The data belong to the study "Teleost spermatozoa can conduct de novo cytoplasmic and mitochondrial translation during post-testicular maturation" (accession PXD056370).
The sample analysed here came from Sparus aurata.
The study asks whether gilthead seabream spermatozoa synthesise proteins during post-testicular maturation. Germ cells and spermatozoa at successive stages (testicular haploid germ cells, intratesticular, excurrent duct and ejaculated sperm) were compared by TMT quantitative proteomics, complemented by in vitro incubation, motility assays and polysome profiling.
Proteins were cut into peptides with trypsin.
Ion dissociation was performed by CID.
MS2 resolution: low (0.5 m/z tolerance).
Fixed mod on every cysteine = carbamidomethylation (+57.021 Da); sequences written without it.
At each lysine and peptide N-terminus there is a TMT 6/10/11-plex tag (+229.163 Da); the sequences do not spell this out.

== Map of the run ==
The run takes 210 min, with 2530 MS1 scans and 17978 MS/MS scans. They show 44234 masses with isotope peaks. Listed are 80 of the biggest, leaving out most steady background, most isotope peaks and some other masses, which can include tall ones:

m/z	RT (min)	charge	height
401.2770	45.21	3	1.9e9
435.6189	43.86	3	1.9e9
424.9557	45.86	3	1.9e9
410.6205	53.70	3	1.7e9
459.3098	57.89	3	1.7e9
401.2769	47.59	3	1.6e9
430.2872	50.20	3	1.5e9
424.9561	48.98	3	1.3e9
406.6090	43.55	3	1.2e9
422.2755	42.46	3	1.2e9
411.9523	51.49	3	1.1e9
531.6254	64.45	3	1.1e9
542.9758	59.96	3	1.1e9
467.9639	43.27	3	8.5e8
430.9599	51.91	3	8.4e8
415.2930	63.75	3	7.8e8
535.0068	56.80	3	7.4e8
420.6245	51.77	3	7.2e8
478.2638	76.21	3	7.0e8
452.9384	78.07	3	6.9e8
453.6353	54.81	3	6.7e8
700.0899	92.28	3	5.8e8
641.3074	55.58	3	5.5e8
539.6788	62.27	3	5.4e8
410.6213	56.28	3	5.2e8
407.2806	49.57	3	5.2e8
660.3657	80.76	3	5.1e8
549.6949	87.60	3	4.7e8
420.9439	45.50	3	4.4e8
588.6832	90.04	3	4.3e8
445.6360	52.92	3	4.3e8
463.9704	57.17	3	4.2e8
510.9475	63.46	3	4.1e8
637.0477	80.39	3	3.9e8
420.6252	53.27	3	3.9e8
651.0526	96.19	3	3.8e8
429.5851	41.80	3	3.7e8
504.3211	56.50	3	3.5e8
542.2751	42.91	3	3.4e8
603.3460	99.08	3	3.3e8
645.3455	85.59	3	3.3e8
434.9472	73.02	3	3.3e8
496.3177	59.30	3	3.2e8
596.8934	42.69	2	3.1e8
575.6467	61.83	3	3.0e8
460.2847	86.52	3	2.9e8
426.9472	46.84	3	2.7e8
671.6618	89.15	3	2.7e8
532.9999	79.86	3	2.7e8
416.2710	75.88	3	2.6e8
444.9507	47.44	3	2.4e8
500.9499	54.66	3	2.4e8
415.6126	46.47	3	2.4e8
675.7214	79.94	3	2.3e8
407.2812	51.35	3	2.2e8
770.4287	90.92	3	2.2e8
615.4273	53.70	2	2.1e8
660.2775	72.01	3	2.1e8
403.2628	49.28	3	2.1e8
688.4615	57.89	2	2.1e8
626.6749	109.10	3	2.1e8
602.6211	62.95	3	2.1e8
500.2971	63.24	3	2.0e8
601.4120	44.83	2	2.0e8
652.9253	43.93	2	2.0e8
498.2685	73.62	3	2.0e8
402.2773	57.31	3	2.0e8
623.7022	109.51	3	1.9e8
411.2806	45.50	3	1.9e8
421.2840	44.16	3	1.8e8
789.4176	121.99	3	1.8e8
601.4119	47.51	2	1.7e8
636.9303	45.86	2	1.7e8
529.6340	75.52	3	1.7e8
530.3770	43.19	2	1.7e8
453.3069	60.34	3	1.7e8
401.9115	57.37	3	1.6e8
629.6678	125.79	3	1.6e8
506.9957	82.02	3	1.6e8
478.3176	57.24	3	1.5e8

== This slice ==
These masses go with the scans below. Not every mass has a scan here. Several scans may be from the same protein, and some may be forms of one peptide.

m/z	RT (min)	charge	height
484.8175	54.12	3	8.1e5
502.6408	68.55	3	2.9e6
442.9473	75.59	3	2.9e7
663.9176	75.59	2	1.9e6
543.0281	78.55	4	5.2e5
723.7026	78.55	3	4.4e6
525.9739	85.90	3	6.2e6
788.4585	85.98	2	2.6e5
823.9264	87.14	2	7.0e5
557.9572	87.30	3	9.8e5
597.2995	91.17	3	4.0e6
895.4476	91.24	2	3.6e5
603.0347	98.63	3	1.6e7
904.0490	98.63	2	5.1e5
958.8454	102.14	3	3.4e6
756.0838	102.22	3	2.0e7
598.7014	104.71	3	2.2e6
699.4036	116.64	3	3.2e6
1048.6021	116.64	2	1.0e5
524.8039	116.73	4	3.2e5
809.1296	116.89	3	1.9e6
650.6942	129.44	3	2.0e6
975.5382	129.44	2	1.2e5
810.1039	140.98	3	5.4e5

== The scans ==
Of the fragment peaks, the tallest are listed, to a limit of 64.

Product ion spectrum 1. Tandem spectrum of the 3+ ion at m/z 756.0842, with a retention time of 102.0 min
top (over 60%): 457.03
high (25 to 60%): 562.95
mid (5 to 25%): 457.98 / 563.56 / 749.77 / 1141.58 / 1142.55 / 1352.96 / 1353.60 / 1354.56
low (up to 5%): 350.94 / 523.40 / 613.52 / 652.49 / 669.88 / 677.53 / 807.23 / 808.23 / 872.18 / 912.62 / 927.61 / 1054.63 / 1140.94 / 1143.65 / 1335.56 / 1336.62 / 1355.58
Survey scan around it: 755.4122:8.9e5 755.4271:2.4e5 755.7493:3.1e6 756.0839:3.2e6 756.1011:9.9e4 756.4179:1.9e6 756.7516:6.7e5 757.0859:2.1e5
Candidate sequences: none found

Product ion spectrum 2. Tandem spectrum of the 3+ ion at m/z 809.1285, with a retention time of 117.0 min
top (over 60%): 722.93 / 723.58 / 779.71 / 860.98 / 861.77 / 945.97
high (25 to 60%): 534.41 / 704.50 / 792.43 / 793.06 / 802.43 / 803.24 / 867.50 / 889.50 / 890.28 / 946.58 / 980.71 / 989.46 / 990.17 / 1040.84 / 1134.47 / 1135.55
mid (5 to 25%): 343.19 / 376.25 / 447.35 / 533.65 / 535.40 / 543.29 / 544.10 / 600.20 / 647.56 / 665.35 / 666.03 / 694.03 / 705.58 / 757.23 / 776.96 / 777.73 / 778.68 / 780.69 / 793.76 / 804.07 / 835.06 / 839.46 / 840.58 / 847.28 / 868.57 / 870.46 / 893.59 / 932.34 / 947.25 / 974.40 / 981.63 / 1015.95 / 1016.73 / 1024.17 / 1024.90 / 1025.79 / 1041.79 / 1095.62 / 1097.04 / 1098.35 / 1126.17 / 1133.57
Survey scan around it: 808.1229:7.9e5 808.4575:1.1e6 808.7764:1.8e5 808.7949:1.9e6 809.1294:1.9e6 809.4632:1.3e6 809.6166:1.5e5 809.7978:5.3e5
Candidate sequences: {"SGKPQELMDLYGISAK as its M+1 isotope": 0.99}
Protein: Transketolase (TKTL2, A0A671USA3)
Fragment assignments: {"376.25": "y1+", "447.35": "y2+", "534.41": "y3+", "647.56": "y4+", "704.50": "y5+", "867.50": "y6+", "980.71": "y7+", "1095.62": "y8+", "543.29": "b6++", "600.20": "b7++", "665.35": "b8++", "722.93": "b9++", "779.71": "b10++", "860.98": "b11++", "889.50": "b12++", "945.97": "b13++", "989.46": "b14++", "803.24": "precursor-H2O+++", "535.40": "y3+ 13C", "705.58": "y5+ 13C", "868.57": "y6+ 13C", "981.63": "y7+ 13C"}

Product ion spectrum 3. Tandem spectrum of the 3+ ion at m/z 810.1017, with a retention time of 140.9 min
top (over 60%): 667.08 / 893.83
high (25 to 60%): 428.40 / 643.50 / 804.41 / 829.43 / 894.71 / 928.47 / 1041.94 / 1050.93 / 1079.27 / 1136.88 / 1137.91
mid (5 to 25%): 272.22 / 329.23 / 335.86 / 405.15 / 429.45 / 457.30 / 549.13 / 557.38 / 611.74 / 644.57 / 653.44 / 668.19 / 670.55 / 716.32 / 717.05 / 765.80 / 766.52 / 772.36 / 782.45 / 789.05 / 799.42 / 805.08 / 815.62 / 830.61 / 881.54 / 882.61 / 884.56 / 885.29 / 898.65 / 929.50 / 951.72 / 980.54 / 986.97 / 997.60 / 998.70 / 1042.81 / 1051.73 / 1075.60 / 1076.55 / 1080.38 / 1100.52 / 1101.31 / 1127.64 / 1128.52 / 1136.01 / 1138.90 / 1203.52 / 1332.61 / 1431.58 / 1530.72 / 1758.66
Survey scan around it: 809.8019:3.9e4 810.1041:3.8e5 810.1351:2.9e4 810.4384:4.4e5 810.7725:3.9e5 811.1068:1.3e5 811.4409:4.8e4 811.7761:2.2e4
Candidate sequences: {"VQADEGVFQEVVVEIERPR": 0.99}
Protein: IQ motif and ubiquitin domain containing (IQUB, A0A671UIS3)
Fragment assignments: {"272.22": "y2+", "428.40": "y3+", "557.38": "y4+", "670.55": "y5+", "335.86": "y5++", "799.42": "y6+", "898.65": "y7+", "997.60": "y8+", "549.13": "y9++", "893.83": "y15++", "986.97": "y17++", "1050.93": "y18++", "329.23": "b1+", "457.30": "b2+", "643.50": "b4+", "772.36": "b5+", "829.43": "b6+", "928.47": "b7+", "1075.60": "b8+", "1203.52": "b9+", "1332.61": "b10+", "667.08": "b10++", "1431.58": "b11+", "716.32": "b11++", "1530.72": "b12+", "765.80": "b12++", "815.62": "b13++", "1079.27": "b17++", "1127.64": "b18++", "653.44": "y5-NH3+", "782.45": "y6-NH3+", "881.54": "y7-NH3+", "980.54": "y8-NH3+", "884.56": "y15-H2O++", "804.41": "precursor-H2O+++", "644.57": "b4+ 13C", "830.61": "b6+ 13C", "882.61": "y7-NH3+ 13C", "929.50": "b7+ 13C", "998.70": "y8+ 13C", "1076.55": "b8+ 13C"}

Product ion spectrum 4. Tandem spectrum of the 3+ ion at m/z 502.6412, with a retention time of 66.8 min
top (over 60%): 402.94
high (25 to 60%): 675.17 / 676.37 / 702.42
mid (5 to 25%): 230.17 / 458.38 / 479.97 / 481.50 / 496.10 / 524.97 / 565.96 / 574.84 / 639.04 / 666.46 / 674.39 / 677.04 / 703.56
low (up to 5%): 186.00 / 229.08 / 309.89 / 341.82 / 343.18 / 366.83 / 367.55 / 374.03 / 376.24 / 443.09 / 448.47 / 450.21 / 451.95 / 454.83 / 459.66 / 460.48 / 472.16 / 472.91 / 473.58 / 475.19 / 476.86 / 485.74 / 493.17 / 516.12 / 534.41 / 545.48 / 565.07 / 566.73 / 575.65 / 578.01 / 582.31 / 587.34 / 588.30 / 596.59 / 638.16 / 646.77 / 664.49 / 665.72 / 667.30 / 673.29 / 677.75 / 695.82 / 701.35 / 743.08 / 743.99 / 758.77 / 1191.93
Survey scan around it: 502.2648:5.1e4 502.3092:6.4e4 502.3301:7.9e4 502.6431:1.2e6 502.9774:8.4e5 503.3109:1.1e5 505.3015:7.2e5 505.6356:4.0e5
Candidate sequences: {"LDEDAKK": 0.95}
Protein: Cilia and flagella associated protein 161 (cfap161, A0A671VT90)
Fragment assignments: {"376.24": "y1+", "402.94": "y3++", "460.48": "y4++", "524.97": "y5++", "582.31": "y6++", "458.38": "b2+", "587.34": "b3+", "702.42": "b4+", "565.96": "b6++", "674.39": "a4+", "703.56": "b4+ 13C"}

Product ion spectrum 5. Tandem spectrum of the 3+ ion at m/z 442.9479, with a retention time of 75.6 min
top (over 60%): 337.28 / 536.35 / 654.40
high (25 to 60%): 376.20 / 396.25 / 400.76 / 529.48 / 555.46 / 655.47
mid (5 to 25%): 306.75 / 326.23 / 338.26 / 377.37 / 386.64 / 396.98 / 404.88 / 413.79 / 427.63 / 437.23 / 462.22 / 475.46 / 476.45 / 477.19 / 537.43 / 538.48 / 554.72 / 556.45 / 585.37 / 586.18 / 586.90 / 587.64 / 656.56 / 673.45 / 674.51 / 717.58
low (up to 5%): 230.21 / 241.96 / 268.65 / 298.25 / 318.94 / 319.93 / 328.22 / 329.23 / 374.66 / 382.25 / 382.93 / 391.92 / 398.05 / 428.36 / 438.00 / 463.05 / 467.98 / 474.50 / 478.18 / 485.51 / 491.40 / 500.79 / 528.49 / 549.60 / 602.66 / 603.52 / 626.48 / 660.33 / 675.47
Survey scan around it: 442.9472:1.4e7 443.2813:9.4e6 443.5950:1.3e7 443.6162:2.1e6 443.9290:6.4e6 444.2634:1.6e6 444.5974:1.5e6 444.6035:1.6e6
Candidate sequences: {"VLIVHCK": 0.98}
Protein: Cilia and flagella associated protein 161 (cfap161, A0A671VT90)
Fragment assignments: {"376.20": "y1+", "536.35": "y2+", "673.45": "y3+", "337.28": "y3++", "386.64": "y4++", "329.23": "b1+", "555.46": "b3+", "654.40": "b4+", "396.25": "b5++", "437.23": "precursor-H2O+++", "377.37": "y1+ 13C", "556.45": "b3+ 13C", "655.47": "b4+ 13C", "674.51": "y3+ 13C"}

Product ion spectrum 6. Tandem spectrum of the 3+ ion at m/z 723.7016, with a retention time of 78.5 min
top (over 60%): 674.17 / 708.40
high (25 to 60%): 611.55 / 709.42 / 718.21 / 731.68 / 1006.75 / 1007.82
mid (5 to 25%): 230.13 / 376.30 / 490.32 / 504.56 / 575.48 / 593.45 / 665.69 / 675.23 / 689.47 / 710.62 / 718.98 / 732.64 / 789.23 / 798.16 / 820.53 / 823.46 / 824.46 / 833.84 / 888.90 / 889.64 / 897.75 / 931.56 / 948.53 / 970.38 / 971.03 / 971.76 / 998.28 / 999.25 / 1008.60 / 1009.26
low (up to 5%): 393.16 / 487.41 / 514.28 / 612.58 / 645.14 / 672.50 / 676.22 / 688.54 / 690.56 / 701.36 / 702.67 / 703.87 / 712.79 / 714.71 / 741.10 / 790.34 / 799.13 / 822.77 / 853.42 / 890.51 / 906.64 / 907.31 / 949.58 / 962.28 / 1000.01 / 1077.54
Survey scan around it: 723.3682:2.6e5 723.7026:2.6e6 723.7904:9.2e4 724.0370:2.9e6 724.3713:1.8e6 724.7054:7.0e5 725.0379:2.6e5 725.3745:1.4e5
Candidate sequences: {"YAEDDRIEQMNAQK": 0.99}
Protein: Meiosis-specific nuclear structural protein 1 (MNS1, A0A671YN19)
Fragment assignments: {"376.30": "y1+", "575.48": "y3+", "689.47": "y4+", "820.53": "y5+", "948.53": "y6+", "1077.54": "y7+", "674.17": "y9++", "731.68": "y10++", "853.42": "y12++", "593.45": "b3+", "708.40": "b4+", "823.46": "b5+", "490.32": "b6++", "611.55": "b8++", "741.10": "b10++", "798.16": "b11++", "833.84": "b12++", "897.75": "b13++", "672.50": "y4-NH3+", "931.56": "y6-NH3+", "789.23": "y11++ or b11-H2O++", "690.56": "y4+ 13C", "709.42": "b4+ 13C", "824.46": "b5+ 13C", "949.58": "y6+ 13C"}

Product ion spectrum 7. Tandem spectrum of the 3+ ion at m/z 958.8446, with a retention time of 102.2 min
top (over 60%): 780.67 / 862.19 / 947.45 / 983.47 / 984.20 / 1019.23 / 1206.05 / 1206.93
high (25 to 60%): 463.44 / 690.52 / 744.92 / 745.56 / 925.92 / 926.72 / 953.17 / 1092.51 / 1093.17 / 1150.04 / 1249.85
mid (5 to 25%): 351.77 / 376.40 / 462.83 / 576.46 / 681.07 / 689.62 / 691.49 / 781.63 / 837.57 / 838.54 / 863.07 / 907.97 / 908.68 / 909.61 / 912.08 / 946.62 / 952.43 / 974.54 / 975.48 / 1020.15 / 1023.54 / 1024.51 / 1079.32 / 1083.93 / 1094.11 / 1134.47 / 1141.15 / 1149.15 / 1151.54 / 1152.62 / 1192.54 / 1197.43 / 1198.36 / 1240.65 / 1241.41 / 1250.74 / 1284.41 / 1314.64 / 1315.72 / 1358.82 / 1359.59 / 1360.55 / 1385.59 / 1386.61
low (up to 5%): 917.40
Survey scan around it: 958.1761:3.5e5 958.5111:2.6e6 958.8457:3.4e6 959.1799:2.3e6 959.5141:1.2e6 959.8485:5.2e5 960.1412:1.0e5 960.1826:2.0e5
Candidate sequences: {"KDTVENSQQAYQDAFNISK as its M+1 isotope": 0.99}
Protein: Tyrosine 3-monooxygenase/tryptophan 5-monooxygenase activation protein beta (YWHAB, A0A671UQC4)
Fragment assignments: {"376.40": "y1+", "463.44": "y2+", "576.46": "y3+", "690.52": "y4+", "837.57": "y5+", "908.68": "y6+", "1023.54": "y7+", "1151.54": "y8+", "1314.64": "y9+", "1385.59": "y10+", "351.77": "b2++", "1360.55": "b8+", "681.07": "b8++", "744.92": "b9++", "780.67": "b10++", "862.19": "b11++", "925.92": "b12++", "983.47": "b13++", "1019.23": "b14++", "1092.51": "b15++", "1150.04": "b16++", "1206.05": "b17++", "1249.85": "b18++", "974.54": "b13-H2O++", "1240.65": "b18-H2O++", "691.49": "y4+ 13C", "838.54": "y5+ 13C", "909.61": "y6+ 13C", "1024.51": "y7+ 13C", "1152.62": "y8+ 13C", "1315.72": "y9+ 13C", "1386.61": "y10+ 13C"}

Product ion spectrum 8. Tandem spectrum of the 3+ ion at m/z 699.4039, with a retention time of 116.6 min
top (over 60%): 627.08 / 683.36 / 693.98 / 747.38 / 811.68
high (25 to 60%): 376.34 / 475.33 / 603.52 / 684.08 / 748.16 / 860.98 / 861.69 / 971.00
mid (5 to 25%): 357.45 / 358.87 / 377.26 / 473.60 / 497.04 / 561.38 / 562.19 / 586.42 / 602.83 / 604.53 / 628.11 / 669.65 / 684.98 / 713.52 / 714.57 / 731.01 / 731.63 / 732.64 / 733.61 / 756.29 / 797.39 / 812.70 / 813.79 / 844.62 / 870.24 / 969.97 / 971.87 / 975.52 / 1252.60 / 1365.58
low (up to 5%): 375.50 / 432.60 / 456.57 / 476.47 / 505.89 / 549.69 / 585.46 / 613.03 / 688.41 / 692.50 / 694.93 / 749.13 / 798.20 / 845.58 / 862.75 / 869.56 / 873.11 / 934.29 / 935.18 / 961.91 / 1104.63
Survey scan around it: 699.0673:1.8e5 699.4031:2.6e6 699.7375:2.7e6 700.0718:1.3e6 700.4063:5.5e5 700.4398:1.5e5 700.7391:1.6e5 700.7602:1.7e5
Candidate sequences: {"EKFEEMIQQVK": 0.99}
Protein: T-complex protein 1 subunit epsilon (CCT5, A0A671XH78)
Fragment assignments: {"376.34": "y1+", "475.33": "y2+", "603.52": "y3+", "731.63": "y4+", "844.62": "y5+", "869.56": "y10++", "358.87": "b2++", "497.04": "b4++", "561.38": "b5++", "1252.60": "b6+", "627.08": "b6++", "1365.58": "b7+", "683.36": "b7++", "747.38": "b8++", "811.68": "b9++", "585.46": "y3-H2O+", "586.42": "y3-NH3+", "713.52": "y4-H2O+", "714.57": "y4-NH3+", "377.26": "y1+ 13C", "476.47": "y2+ 13C", "604.53": "y3+ 13C", "732.64": "y4+ 13C"}

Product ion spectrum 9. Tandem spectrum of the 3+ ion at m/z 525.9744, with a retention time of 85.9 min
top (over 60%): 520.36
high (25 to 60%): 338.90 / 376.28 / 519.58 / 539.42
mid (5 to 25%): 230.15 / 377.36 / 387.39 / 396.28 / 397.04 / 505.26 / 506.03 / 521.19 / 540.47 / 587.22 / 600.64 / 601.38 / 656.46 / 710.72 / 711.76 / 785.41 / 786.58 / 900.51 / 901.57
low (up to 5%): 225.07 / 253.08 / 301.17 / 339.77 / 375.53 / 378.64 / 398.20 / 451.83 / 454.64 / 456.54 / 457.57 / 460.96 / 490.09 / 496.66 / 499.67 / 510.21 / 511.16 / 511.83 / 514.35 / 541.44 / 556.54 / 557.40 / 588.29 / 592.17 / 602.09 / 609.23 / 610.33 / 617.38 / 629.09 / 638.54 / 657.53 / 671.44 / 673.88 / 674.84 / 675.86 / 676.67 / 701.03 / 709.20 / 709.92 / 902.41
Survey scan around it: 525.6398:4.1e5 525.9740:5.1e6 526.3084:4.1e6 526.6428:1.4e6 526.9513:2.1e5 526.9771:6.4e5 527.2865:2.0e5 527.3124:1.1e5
Candidate sequences: {"IITVEDHYK": 0.99}
Protein: Transketolase (TKTL2, A0A671USA3)
Fragment assignments: {"376.28": "y1+", "539.42": "y2+", "338.90": "y3++", "396.28": "y4++", "617.38": "y8++", "557.40": "b3+", "656.46": "b4+", "785.41": "b5+", "900.51": "b6+", "519.58": "b7++", "600.64": "b8++", "387.39": "y4-H2O++", "520.36": "precursor-H2O+++", "377.36": "y1+ 13C", "540.47": "y2+ 13C", "657.53": "b4+ 13C", "786.58": "b5+ 13C", "901.57": "b6+ 13C"}

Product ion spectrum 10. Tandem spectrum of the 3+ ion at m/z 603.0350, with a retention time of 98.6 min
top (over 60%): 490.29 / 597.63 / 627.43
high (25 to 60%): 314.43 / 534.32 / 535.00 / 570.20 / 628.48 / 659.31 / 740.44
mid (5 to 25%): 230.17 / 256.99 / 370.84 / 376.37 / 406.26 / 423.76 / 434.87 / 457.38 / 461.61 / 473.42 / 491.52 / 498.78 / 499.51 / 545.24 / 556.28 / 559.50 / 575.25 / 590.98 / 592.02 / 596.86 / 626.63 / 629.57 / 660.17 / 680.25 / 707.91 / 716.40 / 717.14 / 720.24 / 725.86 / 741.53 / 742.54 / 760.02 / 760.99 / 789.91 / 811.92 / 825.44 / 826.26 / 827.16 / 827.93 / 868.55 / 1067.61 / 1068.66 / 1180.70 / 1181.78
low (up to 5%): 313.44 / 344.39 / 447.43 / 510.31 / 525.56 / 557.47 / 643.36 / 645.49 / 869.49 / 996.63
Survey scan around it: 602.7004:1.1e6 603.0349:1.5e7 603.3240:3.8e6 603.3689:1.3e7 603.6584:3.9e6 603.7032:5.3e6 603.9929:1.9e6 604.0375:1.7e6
Candidate sequences: {"NIVALQQAIHNK": 0.99}
Protein: Tektin (TEKT4, A0A671THA7)
Fragment assignments: {"376.37": "y1+", "490.29": "y2+", "406.26": "y5++", "626.63": "y9++", "457.38": "b2+", "556.28": "b3+", "868.55": "b6+", "434.87": "b6++", "996.63": "b7+", "498.78": "b7++", "659.31": "b10++", "716.40": "b11++", "314.43": "y3++ or b4++", "370.84": "y4++ or b5++", "534.32": "y7++ or b8++", "590.98": "y8++ or b9++", "627.43": "b4+ or y3+", "740.44": "y4+ or b5+", "1067.61": "y7+ or b8+", "1180.70": "y8+ or b9+", "557.47": "b3+ 13C", "869.49": "b6+ 13C"}

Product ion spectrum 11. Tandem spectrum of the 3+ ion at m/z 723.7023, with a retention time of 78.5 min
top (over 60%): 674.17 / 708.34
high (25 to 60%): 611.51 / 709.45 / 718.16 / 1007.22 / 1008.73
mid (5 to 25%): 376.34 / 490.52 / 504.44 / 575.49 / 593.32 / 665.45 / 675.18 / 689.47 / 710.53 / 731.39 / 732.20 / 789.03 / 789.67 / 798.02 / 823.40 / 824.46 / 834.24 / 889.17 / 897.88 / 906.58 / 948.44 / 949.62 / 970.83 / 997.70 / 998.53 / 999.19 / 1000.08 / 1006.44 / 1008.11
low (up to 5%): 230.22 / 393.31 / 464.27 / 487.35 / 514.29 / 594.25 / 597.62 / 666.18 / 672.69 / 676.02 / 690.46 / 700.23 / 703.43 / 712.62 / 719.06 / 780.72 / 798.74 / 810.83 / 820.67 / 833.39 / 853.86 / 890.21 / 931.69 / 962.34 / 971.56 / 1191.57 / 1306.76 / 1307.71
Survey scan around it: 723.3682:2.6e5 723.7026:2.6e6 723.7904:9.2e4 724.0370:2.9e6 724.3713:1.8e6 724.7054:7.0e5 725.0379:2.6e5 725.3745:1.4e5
Same precursor as scan 6 and at about the same time. Shared peaks include scan 6's b12++, b13++, y1+, y3+, y4+, y6+, y9++ and y10++.
Candidate sequences: {"YAEDDRIEQMNAQK": 0.99}
Protein: Meiosis-specific nuclear structural protein 1 (MNS1, A0A671YN19)
Fragment assignments: {"376.34": "y1+", "504.44": "y2+", "575.49": "y3+", "689.47": "y4+", "948.44": "y6+", "674.17": "y9++", "731.39": "y10++", "889.17": "y13++", "393.31": "b1+", "464.27": "b2+", "593.32": "b3+", "708.34": "b4+", "823.40": "b5+", "611.51": "b8++", "798.02": "b11++", "833.39": "b12++", "897.88": "b13++", "487.35": "y2-NH3+", "789.03": "y11++ or b11-H2O++", "594.25": "b3+ 13C", "690.46": "y4+ 13C", "709.45": "b4+ 13C", "824.46": "b5+ 13C", "949.62": "y6+ 13C"}

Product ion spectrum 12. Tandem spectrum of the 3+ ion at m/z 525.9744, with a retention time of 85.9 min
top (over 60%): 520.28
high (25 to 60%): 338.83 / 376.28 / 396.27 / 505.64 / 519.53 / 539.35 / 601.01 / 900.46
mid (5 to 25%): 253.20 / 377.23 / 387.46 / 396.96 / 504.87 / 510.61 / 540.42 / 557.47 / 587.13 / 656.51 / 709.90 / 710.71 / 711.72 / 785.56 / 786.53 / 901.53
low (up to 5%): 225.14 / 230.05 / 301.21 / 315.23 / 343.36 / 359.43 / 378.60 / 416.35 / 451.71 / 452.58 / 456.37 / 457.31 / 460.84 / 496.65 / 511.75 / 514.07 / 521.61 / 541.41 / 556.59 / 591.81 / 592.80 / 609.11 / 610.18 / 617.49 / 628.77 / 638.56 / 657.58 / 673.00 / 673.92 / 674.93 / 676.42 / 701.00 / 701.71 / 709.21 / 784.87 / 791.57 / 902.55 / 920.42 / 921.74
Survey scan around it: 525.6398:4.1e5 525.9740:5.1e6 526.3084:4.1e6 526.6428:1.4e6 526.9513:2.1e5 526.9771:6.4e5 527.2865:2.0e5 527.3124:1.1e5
Same precursor as scan 9 and at about the same time. Recurring here: that scan's b6+, b7++, b8++, y1+, y2+, y3++, y4++ and y8++.
Candidate sequences: {"IITVEDHYK": 0.99}
Protein: Transketolase (TKTL2, A0A671USA3)
Fragment assignments: {"376.28": "y1+", "539.35": "y2+", "676.42": "y3+", "338.83": "y3++", "396.27": "y4++", "460.84": "y5++", "617.49": "y8++", "343.36": "b1+", "456.37": "b2+", "557.47": "b3+", "656.51": "b4+", "785.56": "b5+", "900.46": "b6+", "519.53": "b7++", "601.01": "b8++", "387.46": "y4-H2O++", "638.56": "b4-H2O+", "591.81": "b8-H2O++", "510.61": "y6++ or b7-H2O++", "520.28": "precursor-H2O+++", "377.23": "y1+ 13C", "540.42": "y2+ 13C", "657.58": "b4+ 13C", "786.53": "b5+ 13C", "901.53": "b6+ 13C"}

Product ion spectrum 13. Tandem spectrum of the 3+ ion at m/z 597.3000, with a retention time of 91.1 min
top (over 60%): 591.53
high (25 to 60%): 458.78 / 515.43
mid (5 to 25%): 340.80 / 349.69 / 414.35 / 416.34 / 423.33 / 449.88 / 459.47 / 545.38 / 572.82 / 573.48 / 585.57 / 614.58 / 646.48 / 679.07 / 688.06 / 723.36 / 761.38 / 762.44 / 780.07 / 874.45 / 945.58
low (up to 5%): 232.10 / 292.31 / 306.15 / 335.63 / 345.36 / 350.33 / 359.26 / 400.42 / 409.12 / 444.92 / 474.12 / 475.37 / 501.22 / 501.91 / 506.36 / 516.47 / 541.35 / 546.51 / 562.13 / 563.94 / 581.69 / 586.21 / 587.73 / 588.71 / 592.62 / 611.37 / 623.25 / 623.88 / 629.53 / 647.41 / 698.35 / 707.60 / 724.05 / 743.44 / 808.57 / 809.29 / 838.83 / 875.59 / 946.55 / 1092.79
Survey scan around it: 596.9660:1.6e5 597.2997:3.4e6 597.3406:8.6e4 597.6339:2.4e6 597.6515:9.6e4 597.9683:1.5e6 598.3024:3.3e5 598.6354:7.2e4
Candidate sequences: {"EDHSFALDTEALGR": 0.99}
Protein: Atlastin 3 (ATL3, A0A671UIP9)
Fragment assignments: {"345.36": "y3+", "416.34": "y4+", "545.38": "y5+", "646.48": "y6+", "761.38": "y7+", "874.45": "y8+", "945.58": "y9+", "359.26": "b1+", "611.37": "b3+", "698.35": "b4+", "349.69": "b4++", "423.33": "b5++", "458.78": "b6++", "515.43": "b7++", "572.82": "b8++", "688.06": "b10++", "723.36": "b11++", "780.07": "b12++", "808.57": "b13++", "743.44": "y7-H2O+", "414.35": "b5-H2O++", "591.53": "precursor-H2O+++", "546.51": "y5+ 13C", "647.41": "y6+ 13C", "762.44": "y7+ 13C", "875.59": "y8+ 13C", "946.55": "y9+ 13C"}

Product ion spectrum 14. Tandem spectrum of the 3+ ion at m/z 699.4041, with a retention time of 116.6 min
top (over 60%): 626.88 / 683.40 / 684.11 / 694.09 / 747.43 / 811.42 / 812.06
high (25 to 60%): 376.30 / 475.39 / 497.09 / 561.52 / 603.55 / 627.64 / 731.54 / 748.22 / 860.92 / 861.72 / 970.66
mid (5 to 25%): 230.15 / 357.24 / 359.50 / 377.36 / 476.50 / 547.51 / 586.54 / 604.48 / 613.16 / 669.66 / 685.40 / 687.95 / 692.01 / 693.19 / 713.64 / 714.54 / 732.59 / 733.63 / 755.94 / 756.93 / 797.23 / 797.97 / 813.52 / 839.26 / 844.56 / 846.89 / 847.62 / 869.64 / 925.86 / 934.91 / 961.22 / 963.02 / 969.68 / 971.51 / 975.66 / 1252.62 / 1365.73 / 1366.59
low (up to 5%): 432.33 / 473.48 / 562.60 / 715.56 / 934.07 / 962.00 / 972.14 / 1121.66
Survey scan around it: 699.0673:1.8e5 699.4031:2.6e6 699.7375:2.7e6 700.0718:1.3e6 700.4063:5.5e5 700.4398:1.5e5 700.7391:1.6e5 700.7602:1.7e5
Same precursor as scan 8 and at about the same time. Recurring here: that scan's b8++, b9++, y1+, y2+, y3+, y4+, y5+ and y10++.
Candidate sequences: {"EKFEEMIQQVK": 0.99}
Protein: T-complex protein 1 subunit epsilon (CCT5, A0A671XH78)
Fragment assignments: {"376.30": "y1+", "475.39": "y2+", "603.55": "y3+", "731.54": "y4+", "844.56": "y5+", "869.64": "y10++", "432.33": "b3++", "497.09": "b4++", "1121.66": "b5+", "561.52": "b5++", "1252.62": "b6+", "626.88": "b6++", "1365.73": "b7+", "683.40": "b7++", "747.43": "b8++", "811.42": "b9++", "860.92": "b10++", "586.54": "y3-NH3+", "713.64": "y4-H2O+", "714.54": "y4-NH3+", "377.36": "y1+ 13C", "476.50": "y2+ 13C", "604.48": "y3+ 13C", "715.56": "y4-NH3+ 13C", "732.59": "y4+ 13C"}

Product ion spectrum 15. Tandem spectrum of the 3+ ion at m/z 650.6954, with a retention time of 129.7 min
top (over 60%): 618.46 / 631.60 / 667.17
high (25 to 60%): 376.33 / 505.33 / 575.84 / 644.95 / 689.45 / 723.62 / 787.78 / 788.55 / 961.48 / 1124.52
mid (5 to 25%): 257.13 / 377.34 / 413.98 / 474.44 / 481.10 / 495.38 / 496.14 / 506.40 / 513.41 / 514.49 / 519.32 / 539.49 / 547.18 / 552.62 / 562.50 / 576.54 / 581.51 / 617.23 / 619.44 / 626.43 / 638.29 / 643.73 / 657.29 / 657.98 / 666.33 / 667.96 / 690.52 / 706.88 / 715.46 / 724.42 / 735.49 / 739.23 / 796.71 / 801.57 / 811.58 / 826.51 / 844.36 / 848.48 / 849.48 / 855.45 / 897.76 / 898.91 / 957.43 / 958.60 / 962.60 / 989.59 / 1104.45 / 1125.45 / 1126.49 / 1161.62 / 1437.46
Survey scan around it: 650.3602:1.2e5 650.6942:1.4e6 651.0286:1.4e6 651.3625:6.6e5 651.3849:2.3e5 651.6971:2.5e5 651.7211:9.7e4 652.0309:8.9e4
Candidate sequences: {"EDFNLLYHALEK": 0.99}
Protein: IQ motif and ubiquitin domain containing (IQUB, A0A671UIS3)
Fragment assignments: {"376.33": "y1+", "505.33": "y2+", "618.46": "y3+", "689.45": "y4+", "826.51": "y5+", "413.98": "y5++", "989.59": "y6+", "495.38": "y6++", "739.23": "y10++", "796.71": "y11++", "735.49": "b4+", "848.48": "b5+", "961.48": "b6+", "1124.52": "b7+", "631.60": "b8++", "667.17": "b9++", "723.62": "b10++", "657.98": "b9-H2O++", "787.78": "b11++ or y11-H2O++", "644.95": "precursor-H2O+++", "377.34": "y1+ 13C", "506.40": "y2+ 13C", "619.44": "y3+ 13C", "690.52": "y4+ 13C", "849.48": "b5+ 13C", "962.60": "b6+ 13C", "1125.45": "b7+ 13C"}

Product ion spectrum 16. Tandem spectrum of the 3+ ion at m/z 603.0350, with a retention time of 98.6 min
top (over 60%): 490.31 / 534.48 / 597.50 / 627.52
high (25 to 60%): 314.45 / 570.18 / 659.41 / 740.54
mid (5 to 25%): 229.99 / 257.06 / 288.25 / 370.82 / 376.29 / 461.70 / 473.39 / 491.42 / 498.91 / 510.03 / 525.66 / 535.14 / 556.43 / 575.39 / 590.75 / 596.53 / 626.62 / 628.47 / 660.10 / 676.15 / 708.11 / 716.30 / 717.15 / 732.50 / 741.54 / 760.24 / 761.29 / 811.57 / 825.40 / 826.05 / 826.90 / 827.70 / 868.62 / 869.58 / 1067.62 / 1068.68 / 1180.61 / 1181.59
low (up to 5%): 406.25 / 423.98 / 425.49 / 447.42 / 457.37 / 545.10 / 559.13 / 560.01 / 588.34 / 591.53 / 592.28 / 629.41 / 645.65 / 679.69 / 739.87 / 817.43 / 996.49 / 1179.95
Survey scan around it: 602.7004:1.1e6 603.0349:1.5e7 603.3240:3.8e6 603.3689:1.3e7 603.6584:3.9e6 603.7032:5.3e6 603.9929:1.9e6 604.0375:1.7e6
Same precursor as scan 10 and at about the same time. Recurring here: that scan's b7+, b7++, b10++, b11++, y1+, y2+, y5++ and y9++.
Candidate sequences: {"NIVALQQAIHNK": 0.99}
Protein: Tektin (TEKT4, A0A671THA7)
Fragment assignments: {"376.29": "y1+", "490.31": "y2+", "811.57": "y5+", "406.25": "y5++", "626.62": "y9++", "676.15": "y10++", "732.50": "y11++", "457.37": "b2+", "556.43": "b3+", "868.62": "b6+", "996.49": "b7+", "498.91": "b7++", "659.41": "b10++", "716.30": "b11++", "473.39": "y2-NH3+", "314.45": "y3++ or b4++", "370.82": "y4++ or b5++", "534.48": "y7++ or b8++", "627.52": "b4+ or y3+", "740.54": "y4+ or b5+", "1067.62": "y7+ or b8+", "1180.61": "y8+ or b9+", "491.42": "y2+ 13C", "869.58": "b6+ 13C"}

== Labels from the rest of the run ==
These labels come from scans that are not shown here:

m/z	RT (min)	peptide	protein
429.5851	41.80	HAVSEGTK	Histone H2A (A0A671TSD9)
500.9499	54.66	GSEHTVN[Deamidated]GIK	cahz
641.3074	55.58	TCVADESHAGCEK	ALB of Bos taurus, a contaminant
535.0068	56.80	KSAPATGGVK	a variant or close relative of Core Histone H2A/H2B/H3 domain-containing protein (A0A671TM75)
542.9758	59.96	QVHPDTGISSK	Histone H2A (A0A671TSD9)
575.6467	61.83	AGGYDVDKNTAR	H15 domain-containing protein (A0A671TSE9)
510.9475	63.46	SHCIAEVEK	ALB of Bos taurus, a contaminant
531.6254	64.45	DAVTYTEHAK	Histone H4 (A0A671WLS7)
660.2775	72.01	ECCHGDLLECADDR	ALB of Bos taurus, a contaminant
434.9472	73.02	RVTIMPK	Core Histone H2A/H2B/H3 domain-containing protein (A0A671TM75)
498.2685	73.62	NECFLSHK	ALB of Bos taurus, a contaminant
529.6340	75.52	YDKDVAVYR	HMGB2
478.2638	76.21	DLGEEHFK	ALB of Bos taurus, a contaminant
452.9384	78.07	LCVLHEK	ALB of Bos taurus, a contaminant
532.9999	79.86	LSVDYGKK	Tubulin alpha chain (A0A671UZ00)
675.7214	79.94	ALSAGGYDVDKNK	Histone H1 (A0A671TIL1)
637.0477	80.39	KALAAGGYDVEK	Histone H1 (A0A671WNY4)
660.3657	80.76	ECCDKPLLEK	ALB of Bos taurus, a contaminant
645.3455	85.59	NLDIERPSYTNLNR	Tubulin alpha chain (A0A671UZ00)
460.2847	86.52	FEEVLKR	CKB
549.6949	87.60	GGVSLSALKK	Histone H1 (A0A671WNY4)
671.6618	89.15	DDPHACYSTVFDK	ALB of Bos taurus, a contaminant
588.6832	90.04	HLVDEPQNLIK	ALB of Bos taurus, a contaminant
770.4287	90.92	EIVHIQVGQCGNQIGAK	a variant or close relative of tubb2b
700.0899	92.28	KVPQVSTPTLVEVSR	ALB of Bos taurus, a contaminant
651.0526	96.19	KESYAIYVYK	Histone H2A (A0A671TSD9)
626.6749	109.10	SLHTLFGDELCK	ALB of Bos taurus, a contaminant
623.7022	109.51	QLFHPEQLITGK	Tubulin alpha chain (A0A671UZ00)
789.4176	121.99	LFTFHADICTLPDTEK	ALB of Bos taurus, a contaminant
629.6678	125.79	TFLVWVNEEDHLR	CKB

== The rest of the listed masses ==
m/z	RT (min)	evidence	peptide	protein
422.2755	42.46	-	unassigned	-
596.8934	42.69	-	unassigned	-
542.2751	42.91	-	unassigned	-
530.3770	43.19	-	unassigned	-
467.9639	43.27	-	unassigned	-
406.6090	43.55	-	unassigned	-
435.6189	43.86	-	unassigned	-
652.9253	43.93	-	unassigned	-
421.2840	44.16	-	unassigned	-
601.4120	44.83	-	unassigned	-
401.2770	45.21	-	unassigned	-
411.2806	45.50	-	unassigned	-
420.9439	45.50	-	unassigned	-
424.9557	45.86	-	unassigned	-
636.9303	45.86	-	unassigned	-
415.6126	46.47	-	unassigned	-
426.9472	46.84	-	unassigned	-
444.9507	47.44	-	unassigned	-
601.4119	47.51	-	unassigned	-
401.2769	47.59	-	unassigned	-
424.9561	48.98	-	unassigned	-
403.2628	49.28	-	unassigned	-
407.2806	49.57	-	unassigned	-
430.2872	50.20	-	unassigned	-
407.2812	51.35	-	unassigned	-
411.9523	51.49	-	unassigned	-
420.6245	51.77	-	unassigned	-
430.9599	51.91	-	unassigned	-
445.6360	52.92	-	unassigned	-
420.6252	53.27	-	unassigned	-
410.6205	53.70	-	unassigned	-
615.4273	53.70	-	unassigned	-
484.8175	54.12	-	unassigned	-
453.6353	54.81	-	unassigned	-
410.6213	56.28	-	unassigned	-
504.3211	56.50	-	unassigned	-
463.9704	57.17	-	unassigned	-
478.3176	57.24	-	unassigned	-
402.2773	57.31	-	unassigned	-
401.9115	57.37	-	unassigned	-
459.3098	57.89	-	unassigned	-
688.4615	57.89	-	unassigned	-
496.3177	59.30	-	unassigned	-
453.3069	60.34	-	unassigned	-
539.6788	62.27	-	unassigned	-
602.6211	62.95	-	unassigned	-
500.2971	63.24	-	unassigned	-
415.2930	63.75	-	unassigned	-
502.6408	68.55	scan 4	LDEDAKK	cfap161
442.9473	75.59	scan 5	VLIVHCK	cfap161
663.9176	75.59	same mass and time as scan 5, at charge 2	VLIVHCK	cfap161
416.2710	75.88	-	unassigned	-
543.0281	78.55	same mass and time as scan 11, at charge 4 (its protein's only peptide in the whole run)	YAEDDRIEQMNAQK	MNS1 (rests on one peptide)
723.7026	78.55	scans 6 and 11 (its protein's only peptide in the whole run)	YAEDDRIEQMNAQK	MNS1 (rests on one peptide)
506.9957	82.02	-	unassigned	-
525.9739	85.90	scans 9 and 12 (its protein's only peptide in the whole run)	IITVEDHYK	TKTL2 (rests on one peptide)
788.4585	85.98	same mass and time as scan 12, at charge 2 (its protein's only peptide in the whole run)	IITVEDHYK	TKTL2 (rests on one peptide)
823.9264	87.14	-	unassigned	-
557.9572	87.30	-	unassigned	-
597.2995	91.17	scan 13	EDHSFALDTEALGR	ATL3
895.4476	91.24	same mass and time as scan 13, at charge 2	EDHSFALDTEALGR	ATL3
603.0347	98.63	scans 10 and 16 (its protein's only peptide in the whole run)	NIVALQQAIHNK	TEKT4 (rests on one peptide)
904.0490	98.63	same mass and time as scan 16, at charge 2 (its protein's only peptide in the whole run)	NIVALQQAIHNK	TEKT4 (rests on one peptide)
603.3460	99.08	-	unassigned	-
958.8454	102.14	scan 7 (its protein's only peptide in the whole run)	KDTVENSQQAYQDAFNISK as its M+1 isotope	YWHAB (rests on one peptide)
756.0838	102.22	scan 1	unassigned	-
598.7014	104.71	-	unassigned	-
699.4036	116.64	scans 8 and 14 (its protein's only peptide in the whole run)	EKFEEMIQQVK	CCT5 (rests on one peptide)
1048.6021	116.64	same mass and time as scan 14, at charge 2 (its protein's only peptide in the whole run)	EKFEEMIQQVK	CCT5 (rests on one peptide)
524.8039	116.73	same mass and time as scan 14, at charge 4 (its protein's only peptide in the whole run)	EKFEEMIQQVK	CCT5 (rests on one peptide)
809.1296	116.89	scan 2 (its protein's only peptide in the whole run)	SGKPQELMDLYGISAK as its M+1 isotope	TKTL2 (rests on one peptide)
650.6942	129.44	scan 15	EDFNLLYHALEK	IQUB
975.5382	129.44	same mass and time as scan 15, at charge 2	EDFNLLYHALEK	IQUB
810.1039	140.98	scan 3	VQADEGVFQEVVVEIERPR	IQUB

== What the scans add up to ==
- Scans 2, 9 and 12: 2 peptides of Transketolase (TKTL2, A0A671USA3). These scans cover residues 565-573 and 604-619 of its 632 residues.
- Scans 3 and 15: 2 peptides of IQ motif and ubiquitin domain containing (IQUB, A0A671UIS3). These scans cover residues 242-260 and 415-426 of its 810 residues.
- Scans 4 and 5: 2 peptides of Cilia and flagella associated protein 161 (cfap161, A0A671VT90). These scans cover residues 21-27 and 211-217 of its 295 residues.